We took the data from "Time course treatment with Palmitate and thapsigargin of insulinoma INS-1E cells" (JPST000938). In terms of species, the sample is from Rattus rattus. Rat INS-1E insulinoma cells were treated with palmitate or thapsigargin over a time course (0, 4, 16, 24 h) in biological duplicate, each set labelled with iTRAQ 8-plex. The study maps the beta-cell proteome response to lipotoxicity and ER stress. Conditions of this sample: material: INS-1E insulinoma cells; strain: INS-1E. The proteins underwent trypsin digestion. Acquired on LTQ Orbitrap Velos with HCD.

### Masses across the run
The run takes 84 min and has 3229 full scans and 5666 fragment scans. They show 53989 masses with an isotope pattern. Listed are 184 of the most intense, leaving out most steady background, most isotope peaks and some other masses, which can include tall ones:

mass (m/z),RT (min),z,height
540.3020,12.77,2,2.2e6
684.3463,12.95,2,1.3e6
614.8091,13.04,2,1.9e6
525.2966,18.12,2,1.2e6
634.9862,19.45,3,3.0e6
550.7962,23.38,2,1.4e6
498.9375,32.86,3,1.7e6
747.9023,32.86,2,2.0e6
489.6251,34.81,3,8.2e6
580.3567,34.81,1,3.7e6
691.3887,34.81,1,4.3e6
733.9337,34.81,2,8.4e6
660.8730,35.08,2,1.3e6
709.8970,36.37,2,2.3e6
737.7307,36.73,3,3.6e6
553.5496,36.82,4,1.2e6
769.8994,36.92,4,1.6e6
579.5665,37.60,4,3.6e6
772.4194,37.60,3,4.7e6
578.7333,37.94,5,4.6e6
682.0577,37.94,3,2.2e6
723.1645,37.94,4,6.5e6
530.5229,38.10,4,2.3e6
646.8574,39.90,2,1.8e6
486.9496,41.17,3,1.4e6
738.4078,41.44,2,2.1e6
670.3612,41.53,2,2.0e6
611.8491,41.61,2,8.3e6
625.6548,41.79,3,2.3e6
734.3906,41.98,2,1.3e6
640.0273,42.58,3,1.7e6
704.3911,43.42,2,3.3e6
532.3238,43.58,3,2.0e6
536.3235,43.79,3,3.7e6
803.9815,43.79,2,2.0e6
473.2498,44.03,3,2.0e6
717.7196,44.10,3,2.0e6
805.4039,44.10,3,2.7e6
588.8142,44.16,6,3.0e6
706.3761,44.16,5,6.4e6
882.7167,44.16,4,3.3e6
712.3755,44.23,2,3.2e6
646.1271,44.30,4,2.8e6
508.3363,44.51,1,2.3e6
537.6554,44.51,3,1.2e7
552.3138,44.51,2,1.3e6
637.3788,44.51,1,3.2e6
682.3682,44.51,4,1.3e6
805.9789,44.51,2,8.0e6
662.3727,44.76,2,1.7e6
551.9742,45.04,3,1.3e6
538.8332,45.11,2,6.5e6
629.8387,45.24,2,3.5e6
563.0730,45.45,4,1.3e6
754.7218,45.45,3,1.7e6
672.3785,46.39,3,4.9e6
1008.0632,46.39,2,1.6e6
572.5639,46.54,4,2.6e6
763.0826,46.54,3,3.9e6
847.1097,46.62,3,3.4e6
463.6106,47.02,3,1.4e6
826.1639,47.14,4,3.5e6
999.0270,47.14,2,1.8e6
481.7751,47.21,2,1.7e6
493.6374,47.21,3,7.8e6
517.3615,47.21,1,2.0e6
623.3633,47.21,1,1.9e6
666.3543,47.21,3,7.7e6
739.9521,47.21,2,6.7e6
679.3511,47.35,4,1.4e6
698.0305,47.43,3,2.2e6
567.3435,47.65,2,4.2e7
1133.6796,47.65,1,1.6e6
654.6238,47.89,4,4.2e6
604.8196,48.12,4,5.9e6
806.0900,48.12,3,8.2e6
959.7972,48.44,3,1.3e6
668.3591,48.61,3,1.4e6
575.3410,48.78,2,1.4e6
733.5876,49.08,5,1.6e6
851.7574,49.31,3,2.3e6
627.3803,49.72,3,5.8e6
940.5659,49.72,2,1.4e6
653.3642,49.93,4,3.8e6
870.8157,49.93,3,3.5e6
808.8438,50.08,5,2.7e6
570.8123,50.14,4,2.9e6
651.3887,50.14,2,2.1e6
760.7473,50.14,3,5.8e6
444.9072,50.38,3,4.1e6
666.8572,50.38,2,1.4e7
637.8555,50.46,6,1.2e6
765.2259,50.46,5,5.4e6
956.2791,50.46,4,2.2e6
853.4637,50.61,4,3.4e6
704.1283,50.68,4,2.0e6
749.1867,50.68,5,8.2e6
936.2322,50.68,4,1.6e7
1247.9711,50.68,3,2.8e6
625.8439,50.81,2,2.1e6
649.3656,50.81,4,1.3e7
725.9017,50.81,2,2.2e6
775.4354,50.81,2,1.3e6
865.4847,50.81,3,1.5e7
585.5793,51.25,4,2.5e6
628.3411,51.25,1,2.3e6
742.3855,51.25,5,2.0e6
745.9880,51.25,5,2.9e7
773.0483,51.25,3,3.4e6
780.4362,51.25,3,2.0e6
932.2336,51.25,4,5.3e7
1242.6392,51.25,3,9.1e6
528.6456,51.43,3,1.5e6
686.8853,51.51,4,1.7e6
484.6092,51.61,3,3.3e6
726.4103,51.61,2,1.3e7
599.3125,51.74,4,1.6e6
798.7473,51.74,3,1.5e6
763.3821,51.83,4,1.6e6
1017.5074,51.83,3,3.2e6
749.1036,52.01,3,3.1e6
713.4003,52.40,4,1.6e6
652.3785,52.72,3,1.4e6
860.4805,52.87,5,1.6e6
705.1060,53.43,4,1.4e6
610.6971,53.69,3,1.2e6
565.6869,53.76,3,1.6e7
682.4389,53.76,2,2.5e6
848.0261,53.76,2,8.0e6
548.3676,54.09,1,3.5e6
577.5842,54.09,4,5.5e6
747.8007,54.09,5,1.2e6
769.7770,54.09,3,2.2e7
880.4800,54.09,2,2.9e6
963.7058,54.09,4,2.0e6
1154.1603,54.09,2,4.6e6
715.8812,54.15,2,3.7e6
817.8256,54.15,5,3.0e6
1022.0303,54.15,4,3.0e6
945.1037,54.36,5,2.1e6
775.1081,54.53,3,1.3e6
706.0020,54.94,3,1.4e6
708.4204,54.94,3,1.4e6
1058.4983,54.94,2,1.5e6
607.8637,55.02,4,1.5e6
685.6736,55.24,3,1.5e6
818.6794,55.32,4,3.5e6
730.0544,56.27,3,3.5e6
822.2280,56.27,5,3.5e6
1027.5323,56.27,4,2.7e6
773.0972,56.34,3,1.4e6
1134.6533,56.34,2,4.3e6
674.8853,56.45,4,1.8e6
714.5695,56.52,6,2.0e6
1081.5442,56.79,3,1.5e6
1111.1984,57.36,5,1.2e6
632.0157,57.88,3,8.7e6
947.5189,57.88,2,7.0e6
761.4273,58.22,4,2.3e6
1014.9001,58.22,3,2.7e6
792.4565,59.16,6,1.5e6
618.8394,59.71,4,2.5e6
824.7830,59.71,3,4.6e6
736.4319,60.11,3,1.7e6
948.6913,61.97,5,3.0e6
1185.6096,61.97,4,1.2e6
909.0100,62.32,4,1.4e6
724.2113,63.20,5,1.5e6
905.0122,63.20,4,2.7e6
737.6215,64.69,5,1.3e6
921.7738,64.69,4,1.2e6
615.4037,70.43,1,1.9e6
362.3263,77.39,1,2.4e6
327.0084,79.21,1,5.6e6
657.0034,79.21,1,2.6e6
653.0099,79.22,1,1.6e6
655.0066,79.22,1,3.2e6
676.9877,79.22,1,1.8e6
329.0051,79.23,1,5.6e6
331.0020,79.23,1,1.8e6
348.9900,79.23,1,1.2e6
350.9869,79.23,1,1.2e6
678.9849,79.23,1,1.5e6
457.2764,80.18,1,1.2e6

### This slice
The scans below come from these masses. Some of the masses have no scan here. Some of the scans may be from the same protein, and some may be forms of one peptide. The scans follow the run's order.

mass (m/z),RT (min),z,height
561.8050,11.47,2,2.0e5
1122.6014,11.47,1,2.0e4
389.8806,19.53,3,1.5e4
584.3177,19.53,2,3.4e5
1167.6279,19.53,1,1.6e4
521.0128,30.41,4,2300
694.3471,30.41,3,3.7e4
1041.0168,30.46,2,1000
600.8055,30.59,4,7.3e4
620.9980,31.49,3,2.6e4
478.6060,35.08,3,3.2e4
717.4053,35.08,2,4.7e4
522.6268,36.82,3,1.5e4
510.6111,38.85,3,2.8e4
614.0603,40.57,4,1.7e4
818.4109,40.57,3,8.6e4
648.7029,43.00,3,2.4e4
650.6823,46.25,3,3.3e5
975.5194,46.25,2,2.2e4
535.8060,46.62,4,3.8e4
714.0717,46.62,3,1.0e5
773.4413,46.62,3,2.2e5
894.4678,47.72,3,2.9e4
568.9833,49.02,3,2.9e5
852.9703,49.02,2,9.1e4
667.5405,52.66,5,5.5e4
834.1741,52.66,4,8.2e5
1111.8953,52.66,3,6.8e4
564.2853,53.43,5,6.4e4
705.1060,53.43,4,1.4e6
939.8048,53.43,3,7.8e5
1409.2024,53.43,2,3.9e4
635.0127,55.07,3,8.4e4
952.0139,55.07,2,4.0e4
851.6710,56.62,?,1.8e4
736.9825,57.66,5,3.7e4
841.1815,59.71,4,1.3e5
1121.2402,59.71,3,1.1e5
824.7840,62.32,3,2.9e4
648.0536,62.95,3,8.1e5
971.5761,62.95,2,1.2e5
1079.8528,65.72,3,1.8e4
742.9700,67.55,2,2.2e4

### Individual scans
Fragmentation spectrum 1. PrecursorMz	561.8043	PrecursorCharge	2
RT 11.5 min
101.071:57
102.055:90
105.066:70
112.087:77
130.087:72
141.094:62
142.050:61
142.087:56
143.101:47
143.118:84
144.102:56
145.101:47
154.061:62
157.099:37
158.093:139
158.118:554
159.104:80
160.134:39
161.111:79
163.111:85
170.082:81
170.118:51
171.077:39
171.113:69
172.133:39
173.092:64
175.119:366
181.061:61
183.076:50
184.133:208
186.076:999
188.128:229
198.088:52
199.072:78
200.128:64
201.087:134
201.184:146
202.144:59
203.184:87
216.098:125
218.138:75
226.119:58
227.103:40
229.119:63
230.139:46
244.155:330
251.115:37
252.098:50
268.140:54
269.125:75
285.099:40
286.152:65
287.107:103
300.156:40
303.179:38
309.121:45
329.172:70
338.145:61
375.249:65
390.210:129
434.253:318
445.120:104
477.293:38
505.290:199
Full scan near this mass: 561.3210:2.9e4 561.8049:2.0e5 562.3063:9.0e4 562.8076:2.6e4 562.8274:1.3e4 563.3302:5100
Candidate: (+304.21)-EAVESQR, 99%
Source protein: Taxilin alpha (Txlna, B2GV14, Rattus norvegicus)
Peak identities:
ion	m/z
Q immonium	101.071
E immonium	102.055
R-NH3 immonium	112.087
y1-NH3+	158.093
y1+	175.119
y2-NH3+	286.152
y2+	303.179
y3+	390.210
b1+	434.253
a2+	477.293
b2+	505.290

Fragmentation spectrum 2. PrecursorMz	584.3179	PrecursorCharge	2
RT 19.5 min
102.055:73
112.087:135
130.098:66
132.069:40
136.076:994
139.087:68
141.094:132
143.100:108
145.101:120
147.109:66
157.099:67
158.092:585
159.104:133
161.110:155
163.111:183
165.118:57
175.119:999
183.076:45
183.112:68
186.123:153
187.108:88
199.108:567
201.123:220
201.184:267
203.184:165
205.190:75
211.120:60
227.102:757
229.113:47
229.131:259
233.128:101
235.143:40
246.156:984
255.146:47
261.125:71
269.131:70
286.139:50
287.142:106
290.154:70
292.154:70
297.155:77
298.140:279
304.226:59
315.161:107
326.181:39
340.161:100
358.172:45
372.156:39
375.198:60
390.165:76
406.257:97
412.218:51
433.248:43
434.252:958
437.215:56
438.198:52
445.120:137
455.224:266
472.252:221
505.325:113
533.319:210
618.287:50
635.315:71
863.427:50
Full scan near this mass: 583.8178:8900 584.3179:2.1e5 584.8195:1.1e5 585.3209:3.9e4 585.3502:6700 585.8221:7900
Candidate: (+304.21)-EVYPEAR, 99%
Source protein: 18 kDa Sin3-associated polypeptide (Sap18, A0ABK0LBN4, Rattus norvegicus)
Peak identities:
ion	m/z
E immonium	102.055
R-NH3 immonium	112.087
Y immonium	136.076
y1-NH3+	158.092
y1+	175.119
int(PE-CO)	199.108
int(PE)	227.102
y2-NH3+	229.131
int(YP-CO)	233.128
y2+	246.156
int(YP)	261.125
int(PEA)	298.140
y3-NH3+	358.172
int(YPE-H2O)	372.156
y3+	375.198
int(YPE)	390.165
a1+	406.257
b1+	434.252
y4-NH3+	455.224
y4+	472.252
a2+	505.325
b2+	533.319
y5-NH3+	618.287
y5+	635.315

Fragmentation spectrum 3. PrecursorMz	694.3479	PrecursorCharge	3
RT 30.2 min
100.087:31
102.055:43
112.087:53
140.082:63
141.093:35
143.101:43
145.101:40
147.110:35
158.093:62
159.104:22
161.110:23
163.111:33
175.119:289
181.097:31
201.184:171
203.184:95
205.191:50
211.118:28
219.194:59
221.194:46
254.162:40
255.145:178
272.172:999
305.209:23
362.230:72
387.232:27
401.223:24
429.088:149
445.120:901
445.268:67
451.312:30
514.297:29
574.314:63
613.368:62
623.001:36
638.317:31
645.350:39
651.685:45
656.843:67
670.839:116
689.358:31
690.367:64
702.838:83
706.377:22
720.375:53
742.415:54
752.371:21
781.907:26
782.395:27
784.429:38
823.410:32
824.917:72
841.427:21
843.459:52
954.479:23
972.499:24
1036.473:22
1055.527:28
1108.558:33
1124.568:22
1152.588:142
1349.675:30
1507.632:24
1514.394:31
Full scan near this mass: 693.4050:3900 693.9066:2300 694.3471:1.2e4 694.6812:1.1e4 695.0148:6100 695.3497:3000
Candidate: (+304.21)-GM(+15.99)EARPM(+15.99)ETEVLEPR, 98%
Source protein: Cleavage stimulation factor subunit 2, tau variant (Cstf2t, A0ABK0L6W5, Rattus norvegicus)
Peak identities:
ion	m/z
E immonium	102.055
R-NH3 immonium	112.087
y1-NH3+	158.093
y1+	175.119
y2-H2O+	254.162
y2-NH3+	255.145
y2+	272.172
whole tag	305.209
b1+	362.230
y3+	401.223
b2-CH4SO+	445.268
y4+	514.297
b3-CH4SO+	574.314
y5+	613.368
b3+	638.317
b4-CH4SO+	645.350
y6+	742.415
y7+	843.459
y8-H2O+	954.479
y8+	972.499
y9-CH4SO+	1055.527
y10-CH4SO+	1152.588

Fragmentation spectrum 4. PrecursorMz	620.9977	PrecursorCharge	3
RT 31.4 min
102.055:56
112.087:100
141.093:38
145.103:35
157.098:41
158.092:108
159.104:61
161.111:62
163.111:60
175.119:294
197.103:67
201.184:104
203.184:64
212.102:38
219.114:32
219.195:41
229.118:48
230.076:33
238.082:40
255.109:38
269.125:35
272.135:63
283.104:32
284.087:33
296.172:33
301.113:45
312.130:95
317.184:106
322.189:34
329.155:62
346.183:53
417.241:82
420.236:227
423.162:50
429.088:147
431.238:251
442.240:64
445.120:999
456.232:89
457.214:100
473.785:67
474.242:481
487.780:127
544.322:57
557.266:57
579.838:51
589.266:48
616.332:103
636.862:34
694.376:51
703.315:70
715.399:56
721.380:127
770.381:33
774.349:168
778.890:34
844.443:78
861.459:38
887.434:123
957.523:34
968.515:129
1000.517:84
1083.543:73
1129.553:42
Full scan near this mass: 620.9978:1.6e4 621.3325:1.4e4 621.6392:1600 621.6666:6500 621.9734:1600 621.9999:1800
Candidate: unidentified

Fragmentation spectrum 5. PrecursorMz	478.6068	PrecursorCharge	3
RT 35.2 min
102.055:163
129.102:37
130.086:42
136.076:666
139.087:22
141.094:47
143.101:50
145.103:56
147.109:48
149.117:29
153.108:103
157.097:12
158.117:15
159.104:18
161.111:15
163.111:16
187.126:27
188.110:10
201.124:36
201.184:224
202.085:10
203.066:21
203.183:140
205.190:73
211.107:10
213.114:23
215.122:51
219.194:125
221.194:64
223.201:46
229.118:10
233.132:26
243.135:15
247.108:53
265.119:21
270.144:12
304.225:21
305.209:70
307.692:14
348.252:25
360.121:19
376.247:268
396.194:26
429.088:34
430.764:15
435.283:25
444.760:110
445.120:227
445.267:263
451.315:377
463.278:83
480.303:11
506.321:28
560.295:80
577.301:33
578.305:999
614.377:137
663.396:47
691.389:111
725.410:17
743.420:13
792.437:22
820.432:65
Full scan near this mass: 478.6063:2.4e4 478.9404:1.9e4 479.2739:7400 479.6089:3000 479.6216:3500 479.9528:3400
Candidate: (+304.21)-ASDLEYK(+304.21), 99%
Source protein: UTP6 small subunit processome component (Utp6, F1M805, Rattus norvegicus)
Peak identities:
ion	m/z
E immonium	102.055
Y immonium	136.076
int(DL-CO)	201.124
int(SD)	203.066
int(DL)	229.118
int(LE)	243.135
whole tag	305.209
y2++	307.692
a1+	348.252
b1+	376.247
a2+	435.283
b2-H2O+	445.267
y1+	451.315
b2+	463.278
b3-H2O+	560.295
b3+	578.305
y2+	614.377
a4+	663.396
b4+	691.389
y3-H2O+	725.410
y3+	743.420
a5+	792.437
b5+	820.432

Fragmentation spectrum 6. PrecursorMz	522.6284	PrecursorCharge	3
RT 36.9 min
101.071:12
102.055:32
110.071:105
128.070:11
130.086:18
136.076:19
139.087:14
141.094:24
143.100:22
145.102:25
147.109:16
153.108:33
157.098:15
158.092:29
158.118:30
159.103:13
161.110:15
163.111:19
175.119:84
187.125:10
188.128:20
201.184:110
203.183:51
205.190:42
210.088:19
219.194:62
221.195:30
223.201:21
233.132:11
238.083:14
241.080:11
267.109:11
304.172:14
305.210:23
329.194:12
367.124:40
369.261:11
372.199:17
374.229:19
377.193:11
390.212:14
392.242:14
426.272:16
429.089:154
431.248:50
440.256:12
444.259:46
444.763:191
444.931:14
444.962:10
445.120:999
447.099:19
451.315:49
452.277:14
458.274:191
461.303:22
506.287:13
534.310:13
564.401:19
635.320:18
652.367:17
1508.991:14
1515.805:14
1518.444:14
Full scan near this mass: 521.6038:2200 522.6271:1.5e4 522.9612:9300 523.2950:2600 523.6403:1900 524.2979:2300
Candidate: no peptide assigned

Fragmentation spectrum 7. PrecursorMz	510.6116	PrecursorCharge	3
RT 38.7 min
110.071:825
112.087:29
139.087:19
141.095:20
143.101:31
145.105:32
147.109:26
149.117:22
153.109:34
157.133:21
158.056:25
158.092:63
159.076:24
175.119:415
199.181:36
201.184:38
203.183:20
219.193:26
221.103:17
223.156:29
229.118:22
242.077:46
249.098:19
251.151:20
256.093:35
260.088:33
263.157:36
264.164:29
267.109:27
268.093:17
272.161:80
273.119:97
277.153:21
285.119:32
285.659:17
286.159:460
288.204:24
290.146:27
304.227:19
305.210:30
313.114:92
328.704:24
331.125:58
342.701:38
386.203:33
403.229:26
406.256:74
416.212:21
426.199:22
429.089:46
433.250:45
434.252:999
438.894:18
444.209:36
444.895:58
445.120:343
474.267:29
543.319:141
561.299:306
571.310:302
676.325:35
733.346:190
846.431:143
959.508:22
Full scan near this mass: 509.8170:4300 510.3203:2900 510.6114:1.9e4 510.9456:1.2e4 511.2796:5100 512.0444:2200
Candidate: (+304.21)-EHLLGDSAIDR, 99%
Source protein: Actin-histidine N-methyltransferase (Setd3, G3V6U9, Rattus norvegicus)
Peak identities:
ion	m/z
H immonium	110.071
R-NH3 immonium	112.087
y1-NH3+	158.092
int(SA)	159.076
y1+	175.119
int(HL-CO)	223.156
int(ID)	229.118
int(GDS-H2O)	242.077
int(HL)	251.151
int(GDS)	260.088
int(SAI)	272.161
y2-NH3+	273.119
b2-H2O++	277.153
b2++	286.159
y2+	290.146
whole tag	305.210
int(GDSA)	331.125
b3++	342.701
y3-NH3+	386.203
y3+	403.229
a1+	406.256
b1+	434.252
y4+	474.267
a2+	543.319
y5+	561.299
b2+	571.310
y6+	676.325
y7+	733.346
y8+	846.431
y9+	959.508

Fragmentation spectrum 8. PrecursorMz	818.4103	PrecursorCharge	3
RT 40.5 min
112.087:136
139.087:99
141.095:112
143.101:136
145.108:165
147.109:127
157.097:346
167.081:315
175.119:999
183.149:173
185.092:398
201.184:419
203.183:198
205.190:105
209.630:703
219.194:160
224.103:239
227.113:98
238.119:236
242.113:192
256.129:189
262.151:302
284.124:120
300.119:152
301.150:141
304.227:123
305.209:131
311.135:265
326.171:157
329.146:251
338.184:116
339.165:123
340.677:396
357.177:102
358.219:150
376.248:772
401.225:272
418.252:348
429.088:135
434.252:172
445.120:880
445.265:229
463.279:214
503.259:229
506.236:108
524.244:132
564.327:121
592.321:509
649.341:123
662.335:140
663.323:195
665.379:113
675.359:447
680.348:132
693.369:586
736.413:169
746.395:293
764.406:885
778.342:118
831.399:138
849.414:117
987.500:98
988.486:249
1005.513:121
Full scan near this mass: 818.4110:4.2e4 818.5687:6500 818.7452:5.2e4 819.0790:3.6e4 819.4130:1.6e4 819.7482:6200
Candidate: (+304.21)-ASETAPSGSPSATPLDFDSRR, 99%
Source protein: Eukaryotic translation initiation factor 4 gamma, 3 (Predicted), isoform CRA_b (Eif4g3_predicted, A6ITF6, Rattus norvegicus)
Peak identities:
ion	m/z
R-NH3 immonium	112.087
int(PS-CO)	157.097
int(PS-H2O)	167.081
y1+	175.119
int(PS)	185.092
y3++	209.630
int(PSG-H2O)	224.103
int(APS-H2O)	238.119
int(PSG)	242.113
int(APS)	256.129
whole tag	305.209
int(PLD)	326.171
int(PSGS)	329.146
y5++	340.677
int(TAPS)	357.177
b1+	376.248
y3-NH3+	401.225
y3+	418.252
b2-H2O+	445.265
b2+	463.279
y8++	503.259
int(FDSR)	506.236
a3+	564.327
b3+	592.321
y5-H2O+	662.335
y5-NH3+	663.323
a4+	665.379
b4-H2O+	675.359
y5+	680.348
b4+	693.369
a5+	736.413
b5-H2O+	746.395
b5+	764.406
y6-NH3+	778.342
b8-H2O+	987.500
y8-NH3+	988.486
b8+	1005.513

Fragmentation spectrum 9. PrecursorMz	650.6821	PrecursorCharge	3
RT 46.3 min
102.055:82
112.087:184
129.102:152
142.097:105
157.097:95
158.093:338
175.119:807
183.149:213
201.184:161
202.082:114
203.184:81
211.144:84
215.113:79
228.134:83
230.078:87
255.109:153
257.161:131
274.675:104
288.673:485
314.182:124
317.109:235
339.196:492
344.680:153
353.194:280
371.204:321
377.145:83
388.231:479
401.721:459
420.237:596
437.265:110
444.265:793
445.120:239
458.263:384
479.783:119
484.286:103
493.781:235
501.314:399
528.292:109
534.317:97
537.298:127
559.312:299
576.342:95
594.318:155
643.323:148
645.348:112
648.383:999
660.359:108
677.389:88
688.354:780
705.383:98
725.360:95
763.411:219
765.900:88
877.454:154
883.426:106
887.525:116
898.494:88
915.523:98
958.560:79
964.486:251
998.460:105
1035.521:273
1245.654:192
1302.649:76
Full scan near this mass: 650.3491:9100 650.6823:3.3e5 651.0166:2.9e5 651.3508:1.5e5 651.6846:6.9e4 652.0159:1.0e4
Candidate: (+304.21)-DREPLASNDFLGGVR, 99%
Source protein: Synaptotagmin-like protein 4 (Sytl4, Q8VHQ7, Rattus norvegicus)
Peak identities:
ion	m/z
E immonium	102.055
R-NH3 immonium	112.087
int(GV-CO)	129.102
int(GV)	157.097
y1-NH3+	158.093
y1+	175.119
int(PL-CO)	183.149
int(SN)	202.082
int(PL)	211.144
int(LGG)	228.134
int(ND)	230.078
y2-NH3+	257.161
b2++	288.673
y3-NH3+	314.182
int(SND)	317.109
b3-NH3++	344.680
b3++	353.194
y4-NH3+	371.204
int(NDF)	377.145
y4+	388.231
b4++	401.721
b1+	420.237
b5++	458.263
y5-NH3+	484.286
b6++	493.781
y5+	501.314
b7-H2O++	528.292
b7++	537.298
b2-NH3+	559.312
b2+	576.342
b8++	594.318
b9-NH3++	643.323
y6+	648.383
a3+	677.389
b3-NH3+	688.354
b3+	705.383
b10++	725.360
y7+	763.411
y14++	765.900
y8+	877.454
a5+	887.525
b5-NH3+	898.494
b5+	915.523
y9+	964.486
y10+	1035.521
y12+	1245.654
b9+	1302.649

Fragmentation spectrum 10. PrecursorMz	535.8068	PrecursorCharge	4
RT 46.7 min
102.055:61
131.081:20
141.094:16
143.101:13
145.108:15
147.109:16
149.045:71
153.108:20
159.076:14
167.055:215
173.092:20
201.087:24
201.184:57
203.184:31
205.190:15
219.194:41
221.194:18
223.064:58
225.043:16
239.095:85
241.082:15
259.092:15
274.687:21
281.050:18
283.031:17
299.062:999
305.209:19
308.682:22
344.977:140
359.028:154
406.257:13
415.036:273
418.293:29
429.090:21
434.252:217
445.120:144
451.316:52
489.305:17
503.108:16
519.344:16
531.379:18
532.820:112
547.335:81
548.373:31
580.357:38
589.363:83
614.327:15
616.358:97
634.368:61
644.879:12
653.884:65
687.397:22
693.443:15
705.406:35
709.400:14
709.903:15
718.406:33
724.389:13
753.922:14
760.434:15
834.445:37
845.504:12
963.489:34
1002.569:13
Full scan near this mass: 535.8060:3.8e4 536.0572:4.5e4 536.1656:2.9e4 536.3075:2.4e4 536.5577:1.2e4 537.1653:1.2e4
Candidate: (+304.21)-ELSAEELSQRLEK(+304.21), 99%
Source protein: Eukaryotic translation initiation factor 4 gamma, 3 (Predicted), isoform CRA_b (Eif4g3_predicted, A6ITF6, Rattus norvegicus)
Peak identities:
ion	m/z
E immonium	102.055
whole tag	305.209
a1+	406.257
b1+	434.252
y1+	451.316
y5++	489.305
a2+	519.344
y6++	532.820
b2+	547.335
y2+	580.357
y7++	589.363
b3-H2O+	616.358
b3+	634.368
y8-H2O++	644.879
y8++	653.884
b4-H2O+	687.397
y3+	693.443
b4+	705.406
y9-H2O++	709.400
y9-H2O++ 13C	709.903
y9++	718.406
b10++	724.389
y10++	753.922
b5+	834.445
b6+	963.489

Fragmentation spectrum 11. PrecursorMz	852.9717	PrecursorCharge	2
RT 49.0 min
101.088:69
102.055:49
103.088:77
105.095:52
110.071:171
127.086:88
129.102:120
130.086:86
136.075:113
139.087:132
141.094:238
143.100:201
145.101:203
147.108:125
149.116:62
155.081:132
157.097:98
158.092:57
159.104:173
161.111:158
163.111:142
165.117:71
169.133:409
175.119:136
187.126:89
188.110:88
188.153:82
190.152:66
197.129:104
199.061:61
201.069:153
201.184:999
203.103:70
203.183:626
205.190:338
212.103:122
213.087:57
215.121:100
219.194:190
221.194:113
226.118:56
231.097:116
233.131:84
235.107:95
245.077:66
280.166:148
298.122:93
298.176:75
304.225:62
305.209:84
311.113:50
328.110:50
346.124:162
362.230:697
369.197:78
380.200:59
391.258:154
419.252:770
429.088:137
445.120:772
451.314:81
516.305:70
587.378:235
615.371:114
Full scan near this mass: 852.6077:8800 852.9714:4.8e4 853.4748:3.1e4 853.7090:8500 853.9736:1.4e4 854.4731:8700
Candidate: (+304.21)-GGPVTEDFFK(+304.21), 99%
Source protein: Conserved oligomeric Golgi complex subunit 6 (Cog6, Q68FP9, Rattus norvegicus)
Peak identities:
ion	m/z
E immonium	102.055
whole tag	305.209
b1+	362.230
a2+	391.258
b2+	419.252
y1+	451.314
b3+	516.305
a4+	587.378
b4+	615.371

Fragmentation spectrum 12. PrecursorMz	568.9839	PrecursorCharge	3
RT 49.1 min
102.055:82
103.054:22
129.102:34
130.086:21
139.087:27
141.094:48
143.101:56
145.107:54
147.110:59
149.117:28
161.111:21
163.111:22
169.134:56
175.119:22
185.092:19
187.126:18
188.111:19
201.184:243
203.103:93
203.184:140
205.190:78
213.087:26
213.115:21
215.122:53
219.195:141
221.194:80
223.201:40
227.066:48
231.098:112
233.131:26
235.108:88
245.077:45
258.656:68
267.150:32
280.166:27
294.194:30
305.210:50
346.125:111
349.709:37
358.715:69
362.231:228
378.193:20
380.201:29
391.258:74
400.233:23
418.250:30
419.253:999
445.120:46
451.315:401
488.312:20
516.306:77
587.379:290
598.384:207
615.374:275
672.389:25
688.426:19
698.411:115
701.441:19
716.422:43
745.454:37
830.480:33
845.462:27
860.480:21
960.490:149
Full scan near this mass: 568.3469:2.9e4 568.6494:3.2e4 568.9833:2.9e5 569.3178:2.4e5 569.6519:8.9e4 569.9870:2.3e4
The same neutral mass as scan 11, in a different charge state and at about the same time. Recurring here: that scan's b1+, b2+, b3+, b4+ and y1+.
Candidate: (+304.21)-GGPVTEDFFK(+304.21), 99%
Source protein: Conserved oligomeric Golgi complex subunit 6 (Cog6, Q68FP9, Rattus norvegicus)
Peak identities:
ion	m/z
E immonium	102.055
int(TE-CO)	203.103
int(TE-H2O)	213.087
int(ED-H2O)	227.066
int(TE)	231.098
int(ED)	245.077
whole tag	305.210
int(TED)	346.125
b1+	362.231
a2+	391.258
b2+	419.253
y1+	451.315
a3+	488.312
b3+	516.306
a4+	587.379
y2+	598.384
b4+	615.374
a5+	688.426
b5-H2O+	698.411
b5+	716.422
y3+	745.454
b6+	845.462
y4+	860.480
b7+	960.490

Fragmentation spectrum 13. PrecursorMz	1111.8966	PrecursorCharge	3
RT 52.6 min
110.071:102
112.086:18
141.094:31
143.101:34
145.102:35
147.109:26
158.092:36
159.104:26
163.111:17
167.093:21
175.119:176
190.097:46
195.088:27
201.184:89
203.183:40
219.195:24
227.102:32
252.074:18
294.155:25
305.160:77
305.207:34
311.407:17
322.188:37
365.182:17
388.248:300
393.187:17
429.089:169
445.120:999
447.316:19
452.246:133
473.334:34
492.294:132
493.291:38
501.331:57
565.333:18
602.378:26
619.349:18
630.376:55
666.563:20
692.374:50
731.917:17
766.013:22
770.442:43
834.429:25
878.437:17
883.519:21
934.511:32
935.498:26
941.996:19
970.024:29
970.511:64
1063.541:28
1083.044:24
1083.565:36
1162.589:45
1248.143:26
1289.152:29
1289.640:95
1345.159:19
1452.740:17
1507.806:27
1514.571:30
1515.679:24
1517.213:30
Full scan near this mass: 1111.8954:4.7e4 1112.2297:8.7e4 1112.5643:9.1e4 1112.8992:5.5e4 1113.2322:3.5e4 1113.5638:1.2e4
Candidate: (+304.21)-M(+15.99)LEM(+15.99)GITGPEGHVLSRPEELEAEAVFR, 90%
Source protein: Dihydropyrimidinase-related protein 3 (Dpysl3, Q62952, Rattus norvegicus)
Peak identities:
ion	m/z
H immonium	110.071
R-NH3 immonium	112.086
y1-NH3+	158.092
y1+	175.119
int(GHV)	294.155
y2-NH3+	305.160
y2+	322.188
b1+	452.246
y4+	492.294
y4+ 13C	493.291
b2-CH4SO+	501.331
b2+	565.333
b3-CH4SO+	630.376
y6+	692.374
b5-CH4SO+	834.429
y8+	934.511
y9+	1063.541
y19++	1083.044
b20-H2O++	1248.143
y11+	1289.640

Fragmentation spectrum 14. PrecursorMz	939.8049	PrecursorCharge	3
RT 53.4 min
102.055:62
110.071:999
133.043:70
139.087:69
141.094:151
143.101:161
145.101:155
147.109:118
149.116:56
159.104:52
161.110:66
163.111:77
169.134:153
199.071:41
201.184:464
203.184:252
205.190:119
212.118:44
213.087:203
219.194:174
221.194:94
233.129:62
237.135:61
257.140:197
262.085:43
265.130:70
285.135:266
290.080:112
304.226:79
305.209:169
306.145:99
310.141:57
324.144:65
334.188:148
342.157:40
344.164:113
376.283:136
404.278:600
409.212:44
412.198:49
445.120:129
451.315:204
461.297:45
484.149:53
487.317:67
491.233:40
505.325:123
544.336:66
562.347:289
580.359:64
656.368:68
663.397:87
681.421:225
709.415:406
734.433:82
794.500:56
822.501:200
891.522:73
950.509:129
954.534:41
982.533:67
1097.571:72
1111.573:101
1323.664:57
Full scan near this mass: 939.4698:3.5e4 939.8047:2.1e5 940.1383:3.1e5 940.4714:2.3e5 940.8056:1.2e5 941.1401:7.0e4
Candidate: (+304.21)-VTGFLC(+57.02)EPDPVHFSEAM(+15.99)EK(+304.21), 99%
Source protein: Alpha-1,3/1,6-mannosyltransferase ALG2 (Alg2, A6KJG8, Rattus norvegicus)
Peak identities:
ion	m/z
E immonium	102.055
H immonium	110.071
C(cam) immonium	133.043
whole tag	305.209
int(TGF)	306.145
int(PDP)	310.141
int(PVH)	334.188
a1+	376.283
b1+	404.278
int(PDPV)	409.212
y1+	451.315
b2-H2O+	487.317
b2+	505.325
b3-H2O+	544.336
b3+	562.347
y2+	580.359
y3-CH4SO+	663.397
a4+	681.421
b4+	709.415
y4-CH4SO+	734.433
a5+	794.500
b5+	822.501
y6-CH4SO+	950.509
a6+	954.534
b6+	982.533
y7-CH4SO+	1097.571
b7+	1111.573
b9+	1323.664

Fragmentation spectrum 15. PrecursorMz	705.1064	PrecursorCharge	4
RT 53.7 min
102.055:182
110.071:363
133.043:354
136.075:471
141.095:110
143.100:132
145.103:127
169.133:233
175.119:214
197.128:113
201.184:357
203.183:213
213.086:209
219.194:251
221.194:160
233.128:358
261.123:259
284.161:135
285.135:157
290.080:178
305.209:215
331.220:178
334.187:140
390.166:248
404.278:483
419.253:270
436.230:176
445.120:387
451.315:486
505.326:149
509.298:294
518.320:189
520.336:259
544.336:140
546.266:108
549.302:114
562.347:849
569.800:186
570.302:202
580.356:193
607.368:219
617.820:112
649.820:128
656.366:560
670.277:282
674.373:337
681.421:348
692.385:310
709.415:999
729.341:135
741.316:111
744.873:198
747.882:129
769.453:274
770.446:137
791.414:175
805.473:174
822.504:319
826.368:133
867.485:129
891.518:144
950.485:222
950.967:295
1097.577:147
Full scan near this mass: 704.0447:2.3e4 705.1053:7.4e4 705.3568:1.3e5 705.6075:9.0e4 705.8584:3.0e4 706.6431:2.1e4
Same neutral mass as scan 14, in a different charge state and at about the same time. The peaks in common include that scan's b1+, b2+, b3+, b4+, b5+, y1+ and y2+.
Candidate: (+304.21)-VTGFLC(+57.02)EPDPVHFSEAM(+15.99)EK(+304.21), 99%
Source protein: Alpha-1,3/1,6-mannosyltransferase ALG2 (Alg2, A6KJG8, Rattus norvegicus)
Peak identities:
ion	m/z
E immonium	102.055
H immonium	110.071
C(cam) immonium	133.043
whole tag	305.209
int(PVH)	334.187
b1+	404.278
y1+	451.315
b2+	505.326
b3-H2O+	544.336
int(PDPVH)	546.266
b3+	562.347
y2+	580.356
y8-CH4SO++	617.820
y8++	649.820
a4+	681.421
b4+	709.415
y10++	747.882
b5+	822.504
y7-CH4SO+	1097.577

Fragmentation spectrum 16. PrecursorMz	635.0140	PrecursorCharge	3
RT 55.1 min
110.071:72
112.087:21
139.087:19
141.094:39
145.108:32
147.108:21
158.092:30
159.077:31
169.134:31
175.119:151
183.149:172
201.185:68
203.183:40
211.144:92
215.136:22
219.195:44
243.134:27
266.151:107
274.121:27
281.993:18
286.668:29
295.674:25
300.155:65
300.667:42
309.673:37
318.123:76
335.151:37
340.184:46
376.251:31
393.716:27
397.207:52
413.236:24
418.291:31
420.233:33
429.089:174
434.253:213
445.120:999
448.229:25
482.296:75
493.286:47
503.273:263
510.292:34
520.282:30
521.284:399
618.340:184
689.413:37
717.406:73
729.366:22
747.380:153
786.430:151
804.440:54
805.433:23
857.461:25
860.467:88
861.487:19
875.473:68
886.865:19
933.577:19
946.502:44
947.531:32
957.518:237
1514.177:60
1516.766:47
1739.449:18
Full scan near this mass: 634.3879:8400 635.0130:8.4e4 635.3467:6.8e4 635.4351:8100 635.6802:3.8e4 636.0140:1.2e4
Candidate: (+304.21)-ESPVSAAPLEGLIC(+57.02)R, 99%
Source protein: Nuclear receptor co-repressor 1 (Ncor1, A0ABK0M011, Rattus norvegicus)
Peak identities:
ion	m/z
R-NH3 immonium	112.087
y1-NH3+	158.092
int(SA)	159.077
y1+	175.119
int(PL-CO)	183.149
int(PL)	211.144
int(LE-CO)	215.136
int(LE)	243.134
int(IC(+57.02))	274.121
int(LEG)	300.155
y5++	309.673
y2-NH3+	318.123
y2+	335.151
int(PLE)	340.184
int(PLEG)	397.207
int(LEGL)	413.236
b1+	434.253
y3+	448.229
a2+	493.286
b2-H2O+	503.273
int(PLEGL)	510.292
b2+	521.284
b3+	618.340
a4+	689.413
b4+	717.406
y6-H2O+	729.366
y6+	747.380
b5-H2O+	786.430
b5+	804.440
b5+ 13C	805.433
b6-H2O+	857.461
y7+	860.467
b6+	875.473
b7+	946.502
y8+	957.518

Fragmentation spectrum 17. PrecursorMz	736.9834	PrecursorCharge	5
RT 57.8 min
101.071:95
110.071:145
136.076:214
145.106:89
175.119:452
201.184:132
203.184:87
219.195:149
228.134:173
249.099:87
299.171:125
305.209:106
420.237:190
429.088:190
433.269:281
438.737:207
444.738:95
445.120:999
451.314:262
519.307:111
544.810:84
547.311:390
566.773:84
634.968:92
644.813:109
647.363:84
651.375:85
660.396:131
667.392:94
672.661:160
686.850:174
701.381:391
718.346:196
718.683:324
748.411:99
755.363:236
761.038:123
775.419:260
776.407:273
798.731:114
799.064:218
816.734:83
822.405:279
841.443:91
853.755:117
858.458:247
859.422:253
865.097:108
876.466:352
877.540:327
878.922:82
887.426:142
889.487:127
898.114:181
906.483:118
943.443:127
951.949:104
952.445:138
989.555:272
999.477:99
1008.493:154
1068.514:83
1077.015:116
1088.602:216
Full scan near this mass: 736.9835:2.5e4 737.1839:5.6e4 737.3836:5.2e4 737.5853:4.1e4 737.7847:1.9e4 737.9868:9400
Candidate: (+304.21)-QNLDTIVQAIQHIEGTQDRQELEEEQRR, 99%
Source protein: Transcription factor AP-4 (Tfap4, D3ZJT6, Rattus norvegicus)
Peak identities:
ion	m/z
Q immonium	101.071
H immonium	110.071
y1+	175.119
int(NL)	228.134
int(VQA)	299.171
whole tag	305.209
b1+	433.269
a2+	519.307
b2+	547.311
y15+++	634.968
b3+	660.396
y16+++	672.661
y10++	686.850
y17+++	718.346
y17+++ 13C	718.683
y18+++	761.038
b4+	775.419
y19+++	798.731
y19+++ 13C	799.064
y20+++	822.405
b5-H2O+	858.458
b5+	876.466
y14-NH3++	878.922
y14++	887.426
y22+++	898.114
y15-NH3++	943.443
y15++	951.949
y15++ 13C	952.445
b6+	989.555
y16-H2O++	999.477
y16++	1008.493
y17-NH3++	1068.514
y17++	1077.015
b7+	1088.602

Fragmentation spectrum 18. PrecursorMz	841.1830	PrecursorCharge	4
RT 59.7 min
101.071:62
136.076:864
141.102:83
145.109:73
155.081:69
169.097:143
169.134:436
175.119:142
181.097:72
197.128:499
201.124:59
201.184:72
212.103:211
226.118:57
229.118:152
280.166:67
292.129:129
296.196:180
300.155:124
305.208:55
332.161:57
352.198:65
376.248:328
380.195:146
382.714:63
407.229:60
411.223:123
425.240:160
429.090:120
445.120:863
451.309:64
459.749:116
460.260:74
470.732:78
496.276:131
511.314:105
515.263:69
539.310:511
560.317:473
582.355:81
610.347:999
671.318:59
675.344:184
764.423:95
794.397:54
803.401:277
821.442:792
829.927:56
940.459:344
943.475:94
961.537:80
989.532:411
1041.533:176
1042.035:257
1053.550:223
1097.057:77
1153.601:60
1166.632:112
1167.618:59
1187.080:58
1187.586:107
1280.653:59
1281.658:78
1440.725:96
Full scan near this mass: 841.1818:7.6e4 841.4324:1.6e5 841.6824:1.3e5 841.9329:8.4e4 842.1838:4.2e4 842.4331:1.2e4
Candidate: (+304.21)-AYAPGGPAYQPVVEAFGTDILHQDGTINR, 99%
Source protein: Bifunctional coenzyme A synthase (Coasy, Q5XIA5, Rattus norvegicus)
Peak identities:
ion	m/z
Q immonium	101.071
Y immonium	136.076
int(AP-CO)	141.102
int(PG)	155.081
int(AP)	169.097
int(PV-CO)	169.134
y1+	175.119
int(PV)	197.128
int(VE-CO)	201.124
int(PGG)	212.103
int(QP)	226.118
int(VE)	229.118
int(YQ)	292.129
int(PVV)	296.196
int(VEA)	300.155
whole tag	305.208
int(YAP)	332.161
b1+	376.248
int(PGGPA)	380.195
int(PVVE)	425.240
y8++	470.732
int(PVVEA)	496.276
a2+	511.314
b2+	539.310
y5+	560.317
a3+	582.355
b3+	610.347
y6+	675.344
b5+	764.423
y7+	803.401
b6+	821.442
y8+	940.459
y17++	943.475
a8+	961.537
b8+	989.532
y19++	1041.533
y19++ 13C	1042.035
y9+	1053.550
y20-NH3++	1097.057
y10+	1166.632
y10+ 13C	1167.618
y21++	1187.080
y21++ 13C	1187.586
b10+	1280.653
y11+	1281.658

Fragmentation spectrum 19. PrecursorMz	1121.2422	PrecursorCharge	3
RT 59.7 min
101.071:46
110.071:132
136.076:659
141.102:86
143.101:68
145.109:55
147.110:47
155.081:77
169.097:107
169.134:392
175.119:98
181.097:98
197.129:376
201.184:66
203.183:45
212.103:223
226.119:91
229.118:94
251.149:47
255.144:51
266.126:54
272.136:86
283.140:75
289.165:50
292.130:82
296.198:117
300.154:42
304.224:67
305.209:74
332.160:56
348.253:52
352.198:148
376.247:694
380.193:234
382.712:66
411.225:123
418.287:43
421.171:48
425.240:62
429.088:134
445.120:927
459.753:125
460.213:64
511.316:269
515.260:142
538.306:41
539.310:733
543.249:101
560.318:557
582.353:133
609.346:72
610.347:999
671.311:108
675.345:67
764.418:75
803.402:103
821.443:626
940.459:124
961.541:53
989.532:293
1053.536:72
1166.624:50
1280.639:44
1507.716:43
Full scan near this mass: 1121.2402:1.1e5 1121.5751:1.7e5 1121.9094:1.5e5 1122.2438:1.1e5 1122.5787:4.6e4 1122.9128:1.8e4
The same neutral mass as scan 18, in a different charge state and at about the same time. Shared peaks include that scan's b10+, y1+, y5+, y6+, y7+, y8+, y9+ and y10+.
Candidate: (+304.21)-AYAPGGPAYQPVVEAFGTDILHQDGTINR, 99%
Source protein: Bifunctional coenzyme A synthase (Coasy, Q5XIA5, Rattus norvegicus)
Peak identities:
ion	m/z
Q immonium	101.071
H immonium	110.071
Y immonium	136.076
int(AP-CO)	141.102
int(PG)	155.081
int(AP)	169.097
int(PV-CO)	169.134
y1+	175.119
int(PV)	197.129
int(PGG)	212.103
int(QP)	226.119
int(VE)	229.118
int(LH)	251.149
int(HQ)	266.126
y2-NH3+	272.136
int(APGG)	283.140
y2+	289.165
int(YQ)	292.130
int(PVV)	296.198
int(VEA)	300.154
whole tag	305.209
int(YAP)	332.160
a1+	348.253
b1+	376.247
int(PGGPA)	380.193
int(FGTD)	421.171
int(PVVE)	425.240
int(PAYQ)	460.213
a2+	511.316
b2+	539.310
int(PGGPAY)	543.249
y5+	560.318
a3+	582.353
b3+	610.347
y6+	675.345
b5+	764.418
y7+	803.402
b6+	821.443
y8+	940.459
a8+	961.541
b8+	989.532
y9+	1053.536
y10+	1166.624
b10+	1280.639

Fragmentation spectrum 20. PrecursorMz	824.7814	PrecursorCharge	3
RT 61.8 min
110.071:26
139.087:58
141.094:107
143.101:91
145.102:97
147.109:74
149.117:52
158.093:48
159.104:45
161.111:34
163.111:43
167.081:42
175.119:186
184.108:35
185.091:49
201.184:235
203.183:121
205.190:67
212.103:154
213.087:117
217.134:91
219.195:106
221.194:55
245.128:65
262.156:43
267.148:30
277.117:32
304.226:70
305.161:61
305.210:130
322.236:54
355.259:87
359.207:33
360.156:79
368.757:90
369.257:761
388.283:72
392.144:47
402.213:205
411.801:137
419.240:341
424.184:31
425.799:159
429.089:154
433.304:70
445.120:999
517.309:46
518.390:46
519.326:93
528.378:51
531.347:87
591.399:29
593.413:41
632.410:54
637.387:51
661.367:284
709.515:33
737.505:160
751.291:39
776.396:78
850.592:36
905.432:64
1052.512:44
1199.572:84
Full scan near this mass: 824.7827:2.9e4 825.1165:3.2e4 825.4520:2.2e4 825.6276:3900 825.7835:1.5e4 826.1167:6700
Candidate: (+304.21)-K(+304.21)IPNPDFFEDLEPFR, 99%
Source protein: Calnexin (Canx, P35565, Rattus norvegicus)
Peak identities:
ion	m/z
y1-NH3+	158.093
y1+	175.119
y2-NH3+	305.161
whole tag	305.210
int(PDF)	360.156
b1++	369.257
int(FED)	392.144
y3-NH3+	402.213
y3+	419.240
int(FFE)	424.184
b2++	425.799
b4++	531.347
b6++	637.387
y5+	661.367
a1+	709.515
b1+	737.505
int(PDFFED)	751.291
y6+	776.396
b2+	850.592
y7+	905.432
y8+	1052.512
y9+	1199.572

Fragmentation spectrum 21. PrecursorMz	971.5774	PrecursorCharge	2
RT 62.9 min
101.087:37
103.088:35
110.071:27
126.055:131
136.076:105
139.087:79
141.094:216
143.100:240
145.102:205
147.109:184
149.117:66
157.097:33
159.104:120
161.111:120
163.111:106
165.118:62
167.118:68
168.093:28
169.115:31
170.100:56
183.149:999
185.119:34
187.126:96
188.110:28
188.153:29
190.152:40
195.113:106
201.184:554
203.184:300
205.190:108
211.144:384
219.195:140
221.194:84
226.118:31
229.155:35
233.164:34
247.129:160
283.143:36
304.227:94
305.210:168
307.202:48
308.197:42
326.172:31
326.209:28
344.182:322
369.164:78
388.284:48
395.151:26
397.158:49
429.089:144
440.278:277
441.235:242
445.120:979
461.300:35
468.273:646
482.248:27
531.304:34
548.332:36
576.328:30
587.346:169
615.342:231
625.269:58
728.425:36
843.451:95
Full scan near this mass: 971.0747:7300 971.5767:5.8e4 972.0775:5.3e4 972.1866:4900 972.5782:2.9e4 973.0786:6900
Candidate: (+304.21)-YFIDK(+304.21)LLPPID, 99%
Source protein: Acyl-protein thioesterase 1 (Lypla1, P70470, Rattus norvegicus)
Peak identities:
ion	m/z
Y immonium	136.076
y2+	247.129
whole tag	305.210
int(LPP)	308.197
y3-H2O+	326.172
y3+	344.182
a1+	440.278
y4+	441.235
b1+	468.273
a2+	587.346
b2+	615.342
b3+	728.425
b4+	843.451

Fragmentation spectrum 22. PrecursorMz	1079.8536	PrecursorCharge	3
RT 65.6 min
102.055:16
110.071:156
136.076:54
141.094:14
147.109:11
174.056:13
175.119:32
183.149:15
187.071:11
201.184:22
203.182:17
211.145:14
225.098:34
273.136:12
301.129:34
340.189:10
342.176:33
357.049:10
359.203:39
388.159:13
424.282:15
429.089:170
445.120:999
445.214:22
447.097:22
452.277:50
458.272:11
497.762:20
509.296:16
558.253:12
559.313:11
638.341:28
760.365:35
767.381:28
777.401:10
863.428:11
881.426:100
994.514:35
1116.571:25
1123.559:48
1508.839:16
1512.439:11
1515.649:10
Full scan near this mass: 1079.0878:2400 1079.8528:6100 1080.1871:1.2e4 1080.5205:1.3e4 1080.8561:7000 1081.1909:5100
Candidate: not identified

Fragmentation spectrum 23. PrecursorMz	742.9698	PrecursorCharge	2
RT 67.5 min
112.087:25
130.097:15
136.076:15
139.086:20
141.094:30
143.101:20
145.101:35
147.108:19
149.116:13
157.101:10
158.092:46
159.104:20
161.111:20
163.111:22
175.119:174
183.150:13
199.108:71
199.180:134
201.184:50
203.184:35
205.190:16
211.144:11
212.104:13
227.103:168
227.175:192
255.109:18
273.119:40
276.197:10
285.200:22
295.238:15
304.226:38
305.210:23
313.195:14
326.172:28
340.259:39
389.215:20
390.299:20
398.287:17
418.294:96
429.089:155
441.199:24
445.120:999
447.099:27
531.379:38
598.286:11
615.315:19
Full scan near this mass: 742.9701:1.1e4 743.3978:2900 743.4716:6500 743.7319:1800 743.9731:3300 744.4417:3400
Candidate: (+304.21)-LLLLLPEVDR, 99%
Source protein: ASXL transcriptional regulator 3 (Asxl3, F1M090, Rattus norvegicus)
Peak identities:
ion	m/z
R-NH3 immonium	112.087
y1-NH3+	158.092
y1+	175.119
y2-NH3+	273.119
whole tag	305.210
y3+	389.215
a1+	390.299
b1+	418.294
b2+	531.379
y5-NH3+	598.286
y5+	615.315

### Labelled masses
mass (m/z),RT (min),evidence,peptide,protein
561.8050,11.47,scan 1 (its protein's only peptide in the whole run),(+304.21)-EAVESQR,Txlna (rests on one peptide)
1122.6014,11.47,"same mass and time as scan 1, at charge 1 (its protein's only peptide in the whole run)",(+304.21)-EAVESQR,Txlna (rests on one peptide)
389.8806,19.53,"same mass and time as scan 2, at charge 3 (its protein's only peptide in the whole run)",(+304.21)-EVYPEAR,Sap18 (rests on one peptide)
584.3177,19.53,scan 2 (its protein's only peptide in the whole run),(+304.21)-EVYPEAR,Sap18 (rests on one peptide)
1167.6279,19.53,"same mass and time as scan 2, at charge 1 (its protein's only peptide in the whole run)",(+304.21)-EVYPEAR,Sap18 (rests on one peptide)
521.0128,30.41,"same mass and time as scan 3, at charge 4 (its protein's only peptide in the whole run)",(+304.21)-GM(+15.99)EARPM(+15.99)ETEVLEPR,Cstf2t (rests on one peptide)
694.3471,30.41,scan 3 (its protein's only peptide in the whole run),(+304.21)-GM(+15.99)EARPM(+15.99)ETEVLEPR,Cstf2t (rests on one peptide)
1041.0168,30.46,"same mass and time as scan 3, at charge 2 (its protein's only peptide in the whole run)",(+304.21)-GM(+15.99)EARPM(+15.99)ETEVLEPR,Cstf2t (rests on one peptide)
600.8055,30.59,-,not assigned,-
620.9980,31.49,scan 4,not assigned,-
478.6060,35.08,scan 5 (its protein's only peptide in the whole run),(+304.21)-ASDLEYK(+304.21),Utp6 (rests on one peptide)
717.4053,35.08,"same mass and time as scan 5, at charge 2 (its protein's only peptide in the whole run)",(+304.21)-ASDLEYK(+304.21),Utp6 (rests on one peptide)
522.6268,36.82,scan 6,not assigned,-
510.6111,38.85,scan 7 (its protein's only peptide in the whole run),(+304.21)-EHLLGDSAIDR,Setd3 (rests on one peptide)
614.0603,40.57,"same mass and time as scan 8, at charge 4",(+304.21)-ASETAPSGSPSATPLDFDSRR,"Eukaryotic translation initiation factor 4 gamma, 3 (Predicted), isoform CRA_b (A6ITF6)"
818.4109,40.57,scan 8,(+304.21)-ASETAPSGSPSATPLDFDSRR,"Eukaryotic translation initiation factor 4 gamma, 3 (Predicted), isoform CRA_b (A6ITF6)"
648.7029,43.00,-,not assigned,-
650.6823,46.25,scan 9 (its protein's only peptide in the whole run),(+304.21)-DREPLASNDFLGGVR,Sytl4 (rests on one peptide)
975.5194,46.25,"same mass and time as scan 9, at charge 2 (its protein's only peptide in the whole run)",(+304.21)-DREPLASNDFLGGVR,Sytl4 (rests on one peptide)
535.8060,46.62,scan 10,(+304.21)-ELSAEELSQRLEK(+304.21),"Eukaryotic translation initiation factor 4 gamma, 3 (Predicted), isoform CRA_b (A6ITF6)"
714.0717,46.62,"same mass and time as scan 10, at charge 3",(+304.21)-ELSAEELSQRLEK(+304.21),"Eukaryotic translation initiation factor 4 gamma, 3 (Predicted), isoform CRA_b (A6ITF6)"
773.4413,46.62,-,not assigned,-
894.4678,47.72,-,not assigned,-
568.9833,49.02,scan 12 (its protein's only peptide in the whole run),(+304.21)-GGPVTEDFFK(+304.21),Cog6 (rests on one peptide)
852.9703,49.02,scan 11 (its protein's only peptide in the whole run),(+304.21)-GGPVTEDFFK(+304.21),Cog6 (rests on one peptide)
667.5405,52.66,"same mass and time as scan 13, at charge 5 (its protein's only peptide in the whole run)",(+304.21)-M(+15.99)LEM(+15.99)GITGPEGHVLSRPEELEAEAVFR,Dpysl3 (rests on one peptide)
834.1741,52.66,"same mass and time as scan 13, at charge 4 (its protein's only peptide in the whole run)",(+304.21)-M(+15.99)LEM(+15.99)GITGPEGHVLSRPEELEAEAVFR,Dpysl3 (rests on one peptide)
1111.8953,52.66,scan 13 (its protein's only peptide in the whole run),(+304.21)-M(+15.99)LEM(+15.99)GITGPEGHVLSRPEELEAEAVFR,Dpysl3 (rests on one peptide)
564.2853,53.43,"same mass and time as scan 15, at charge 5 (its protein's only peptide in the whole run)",(+304.21)-VTGFLC(+57.02)EPDPVHFSEAM(+15.99)EK(+304.21),Alg2 (rests on one peptide)
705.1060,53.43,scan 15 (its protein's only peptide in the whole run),(+304.21)-VTGFLC(+57.02)EPDPVHFSEAM(+15.99)EK(+304.21),Alg2 (rests on one peptide)
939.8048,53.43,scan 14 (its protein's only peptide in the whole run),(+304.21)-VTGFLC(+57.02)EPDPVHFSEAM(+15.99)EK(+304.21),Alg2 (rests on one peptide)
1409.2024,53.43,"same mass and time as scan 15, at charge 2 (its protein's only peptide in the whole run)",(+304.21)-VTGFLC(+57.02)EPDPVHFSEAM(+15.99)EK(+304.21),Alg2 (rests on one peptide)
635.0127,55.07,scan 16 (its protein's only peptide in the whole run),(+304.21)-ESPVSAAPLEGLIC(+57.02)R,Ncor1 (rests on one peptide)
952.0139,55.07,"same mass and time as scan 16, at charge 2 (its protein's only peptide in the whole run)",(+304.21)-ESPVSAAPLEGLIC(+57.02)R,Ncor1 (rests on one peptide)
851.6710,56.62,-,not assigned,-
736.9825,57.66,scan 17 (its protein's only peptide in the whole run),(+304.21)-QNLDTIVQAIQHIEGTQDRQELEEEQRR,Tfap4 (rests on one peptide)
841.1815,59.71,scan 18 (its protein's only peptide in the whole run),(+304.21)-AYAPGGPAYQPVVEAFGTDILHQDGTINR,Coasy (rests on one peptide)
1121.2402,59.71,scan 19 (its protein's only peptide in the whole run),(+304.21)-AYAPGGPAYQPVVEAFGTDILHQDGTINR,Coasy (rests on one peptide)
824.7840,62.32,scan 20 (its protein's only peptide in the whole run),(+304.21)-K(+304.21)IPNPDFFEDLEPFR,Canx (rests on one peptide)
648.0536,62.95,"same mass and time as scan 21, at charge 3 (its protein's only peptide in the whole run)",(+304.21)-YFIDK(+304.21)LLPPID,Lypla1 (rests on one peptide)
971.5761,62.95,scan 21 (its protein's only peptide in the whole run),(+304.21)-YFIDK(+304.21)LLPPID,Lypla1 (rests on one peptide)
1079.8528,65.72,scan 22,not assigned,-
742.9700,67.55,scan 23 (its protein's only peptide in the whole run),(+304.21)-LLLLLPEVDR,Asxl3 (rests on one peptide)

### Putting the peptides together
- Scans 8 and 10: 2 peptides of Eukaryotic translation initiation factor 4 gamma, 3 (Predicted), isoform CRA_b (Eif4g3_predicted, A6ITF6, Rattus norvegicus). These scans cover residues 1079-1099 and 1361-1373 of its 1526 residues.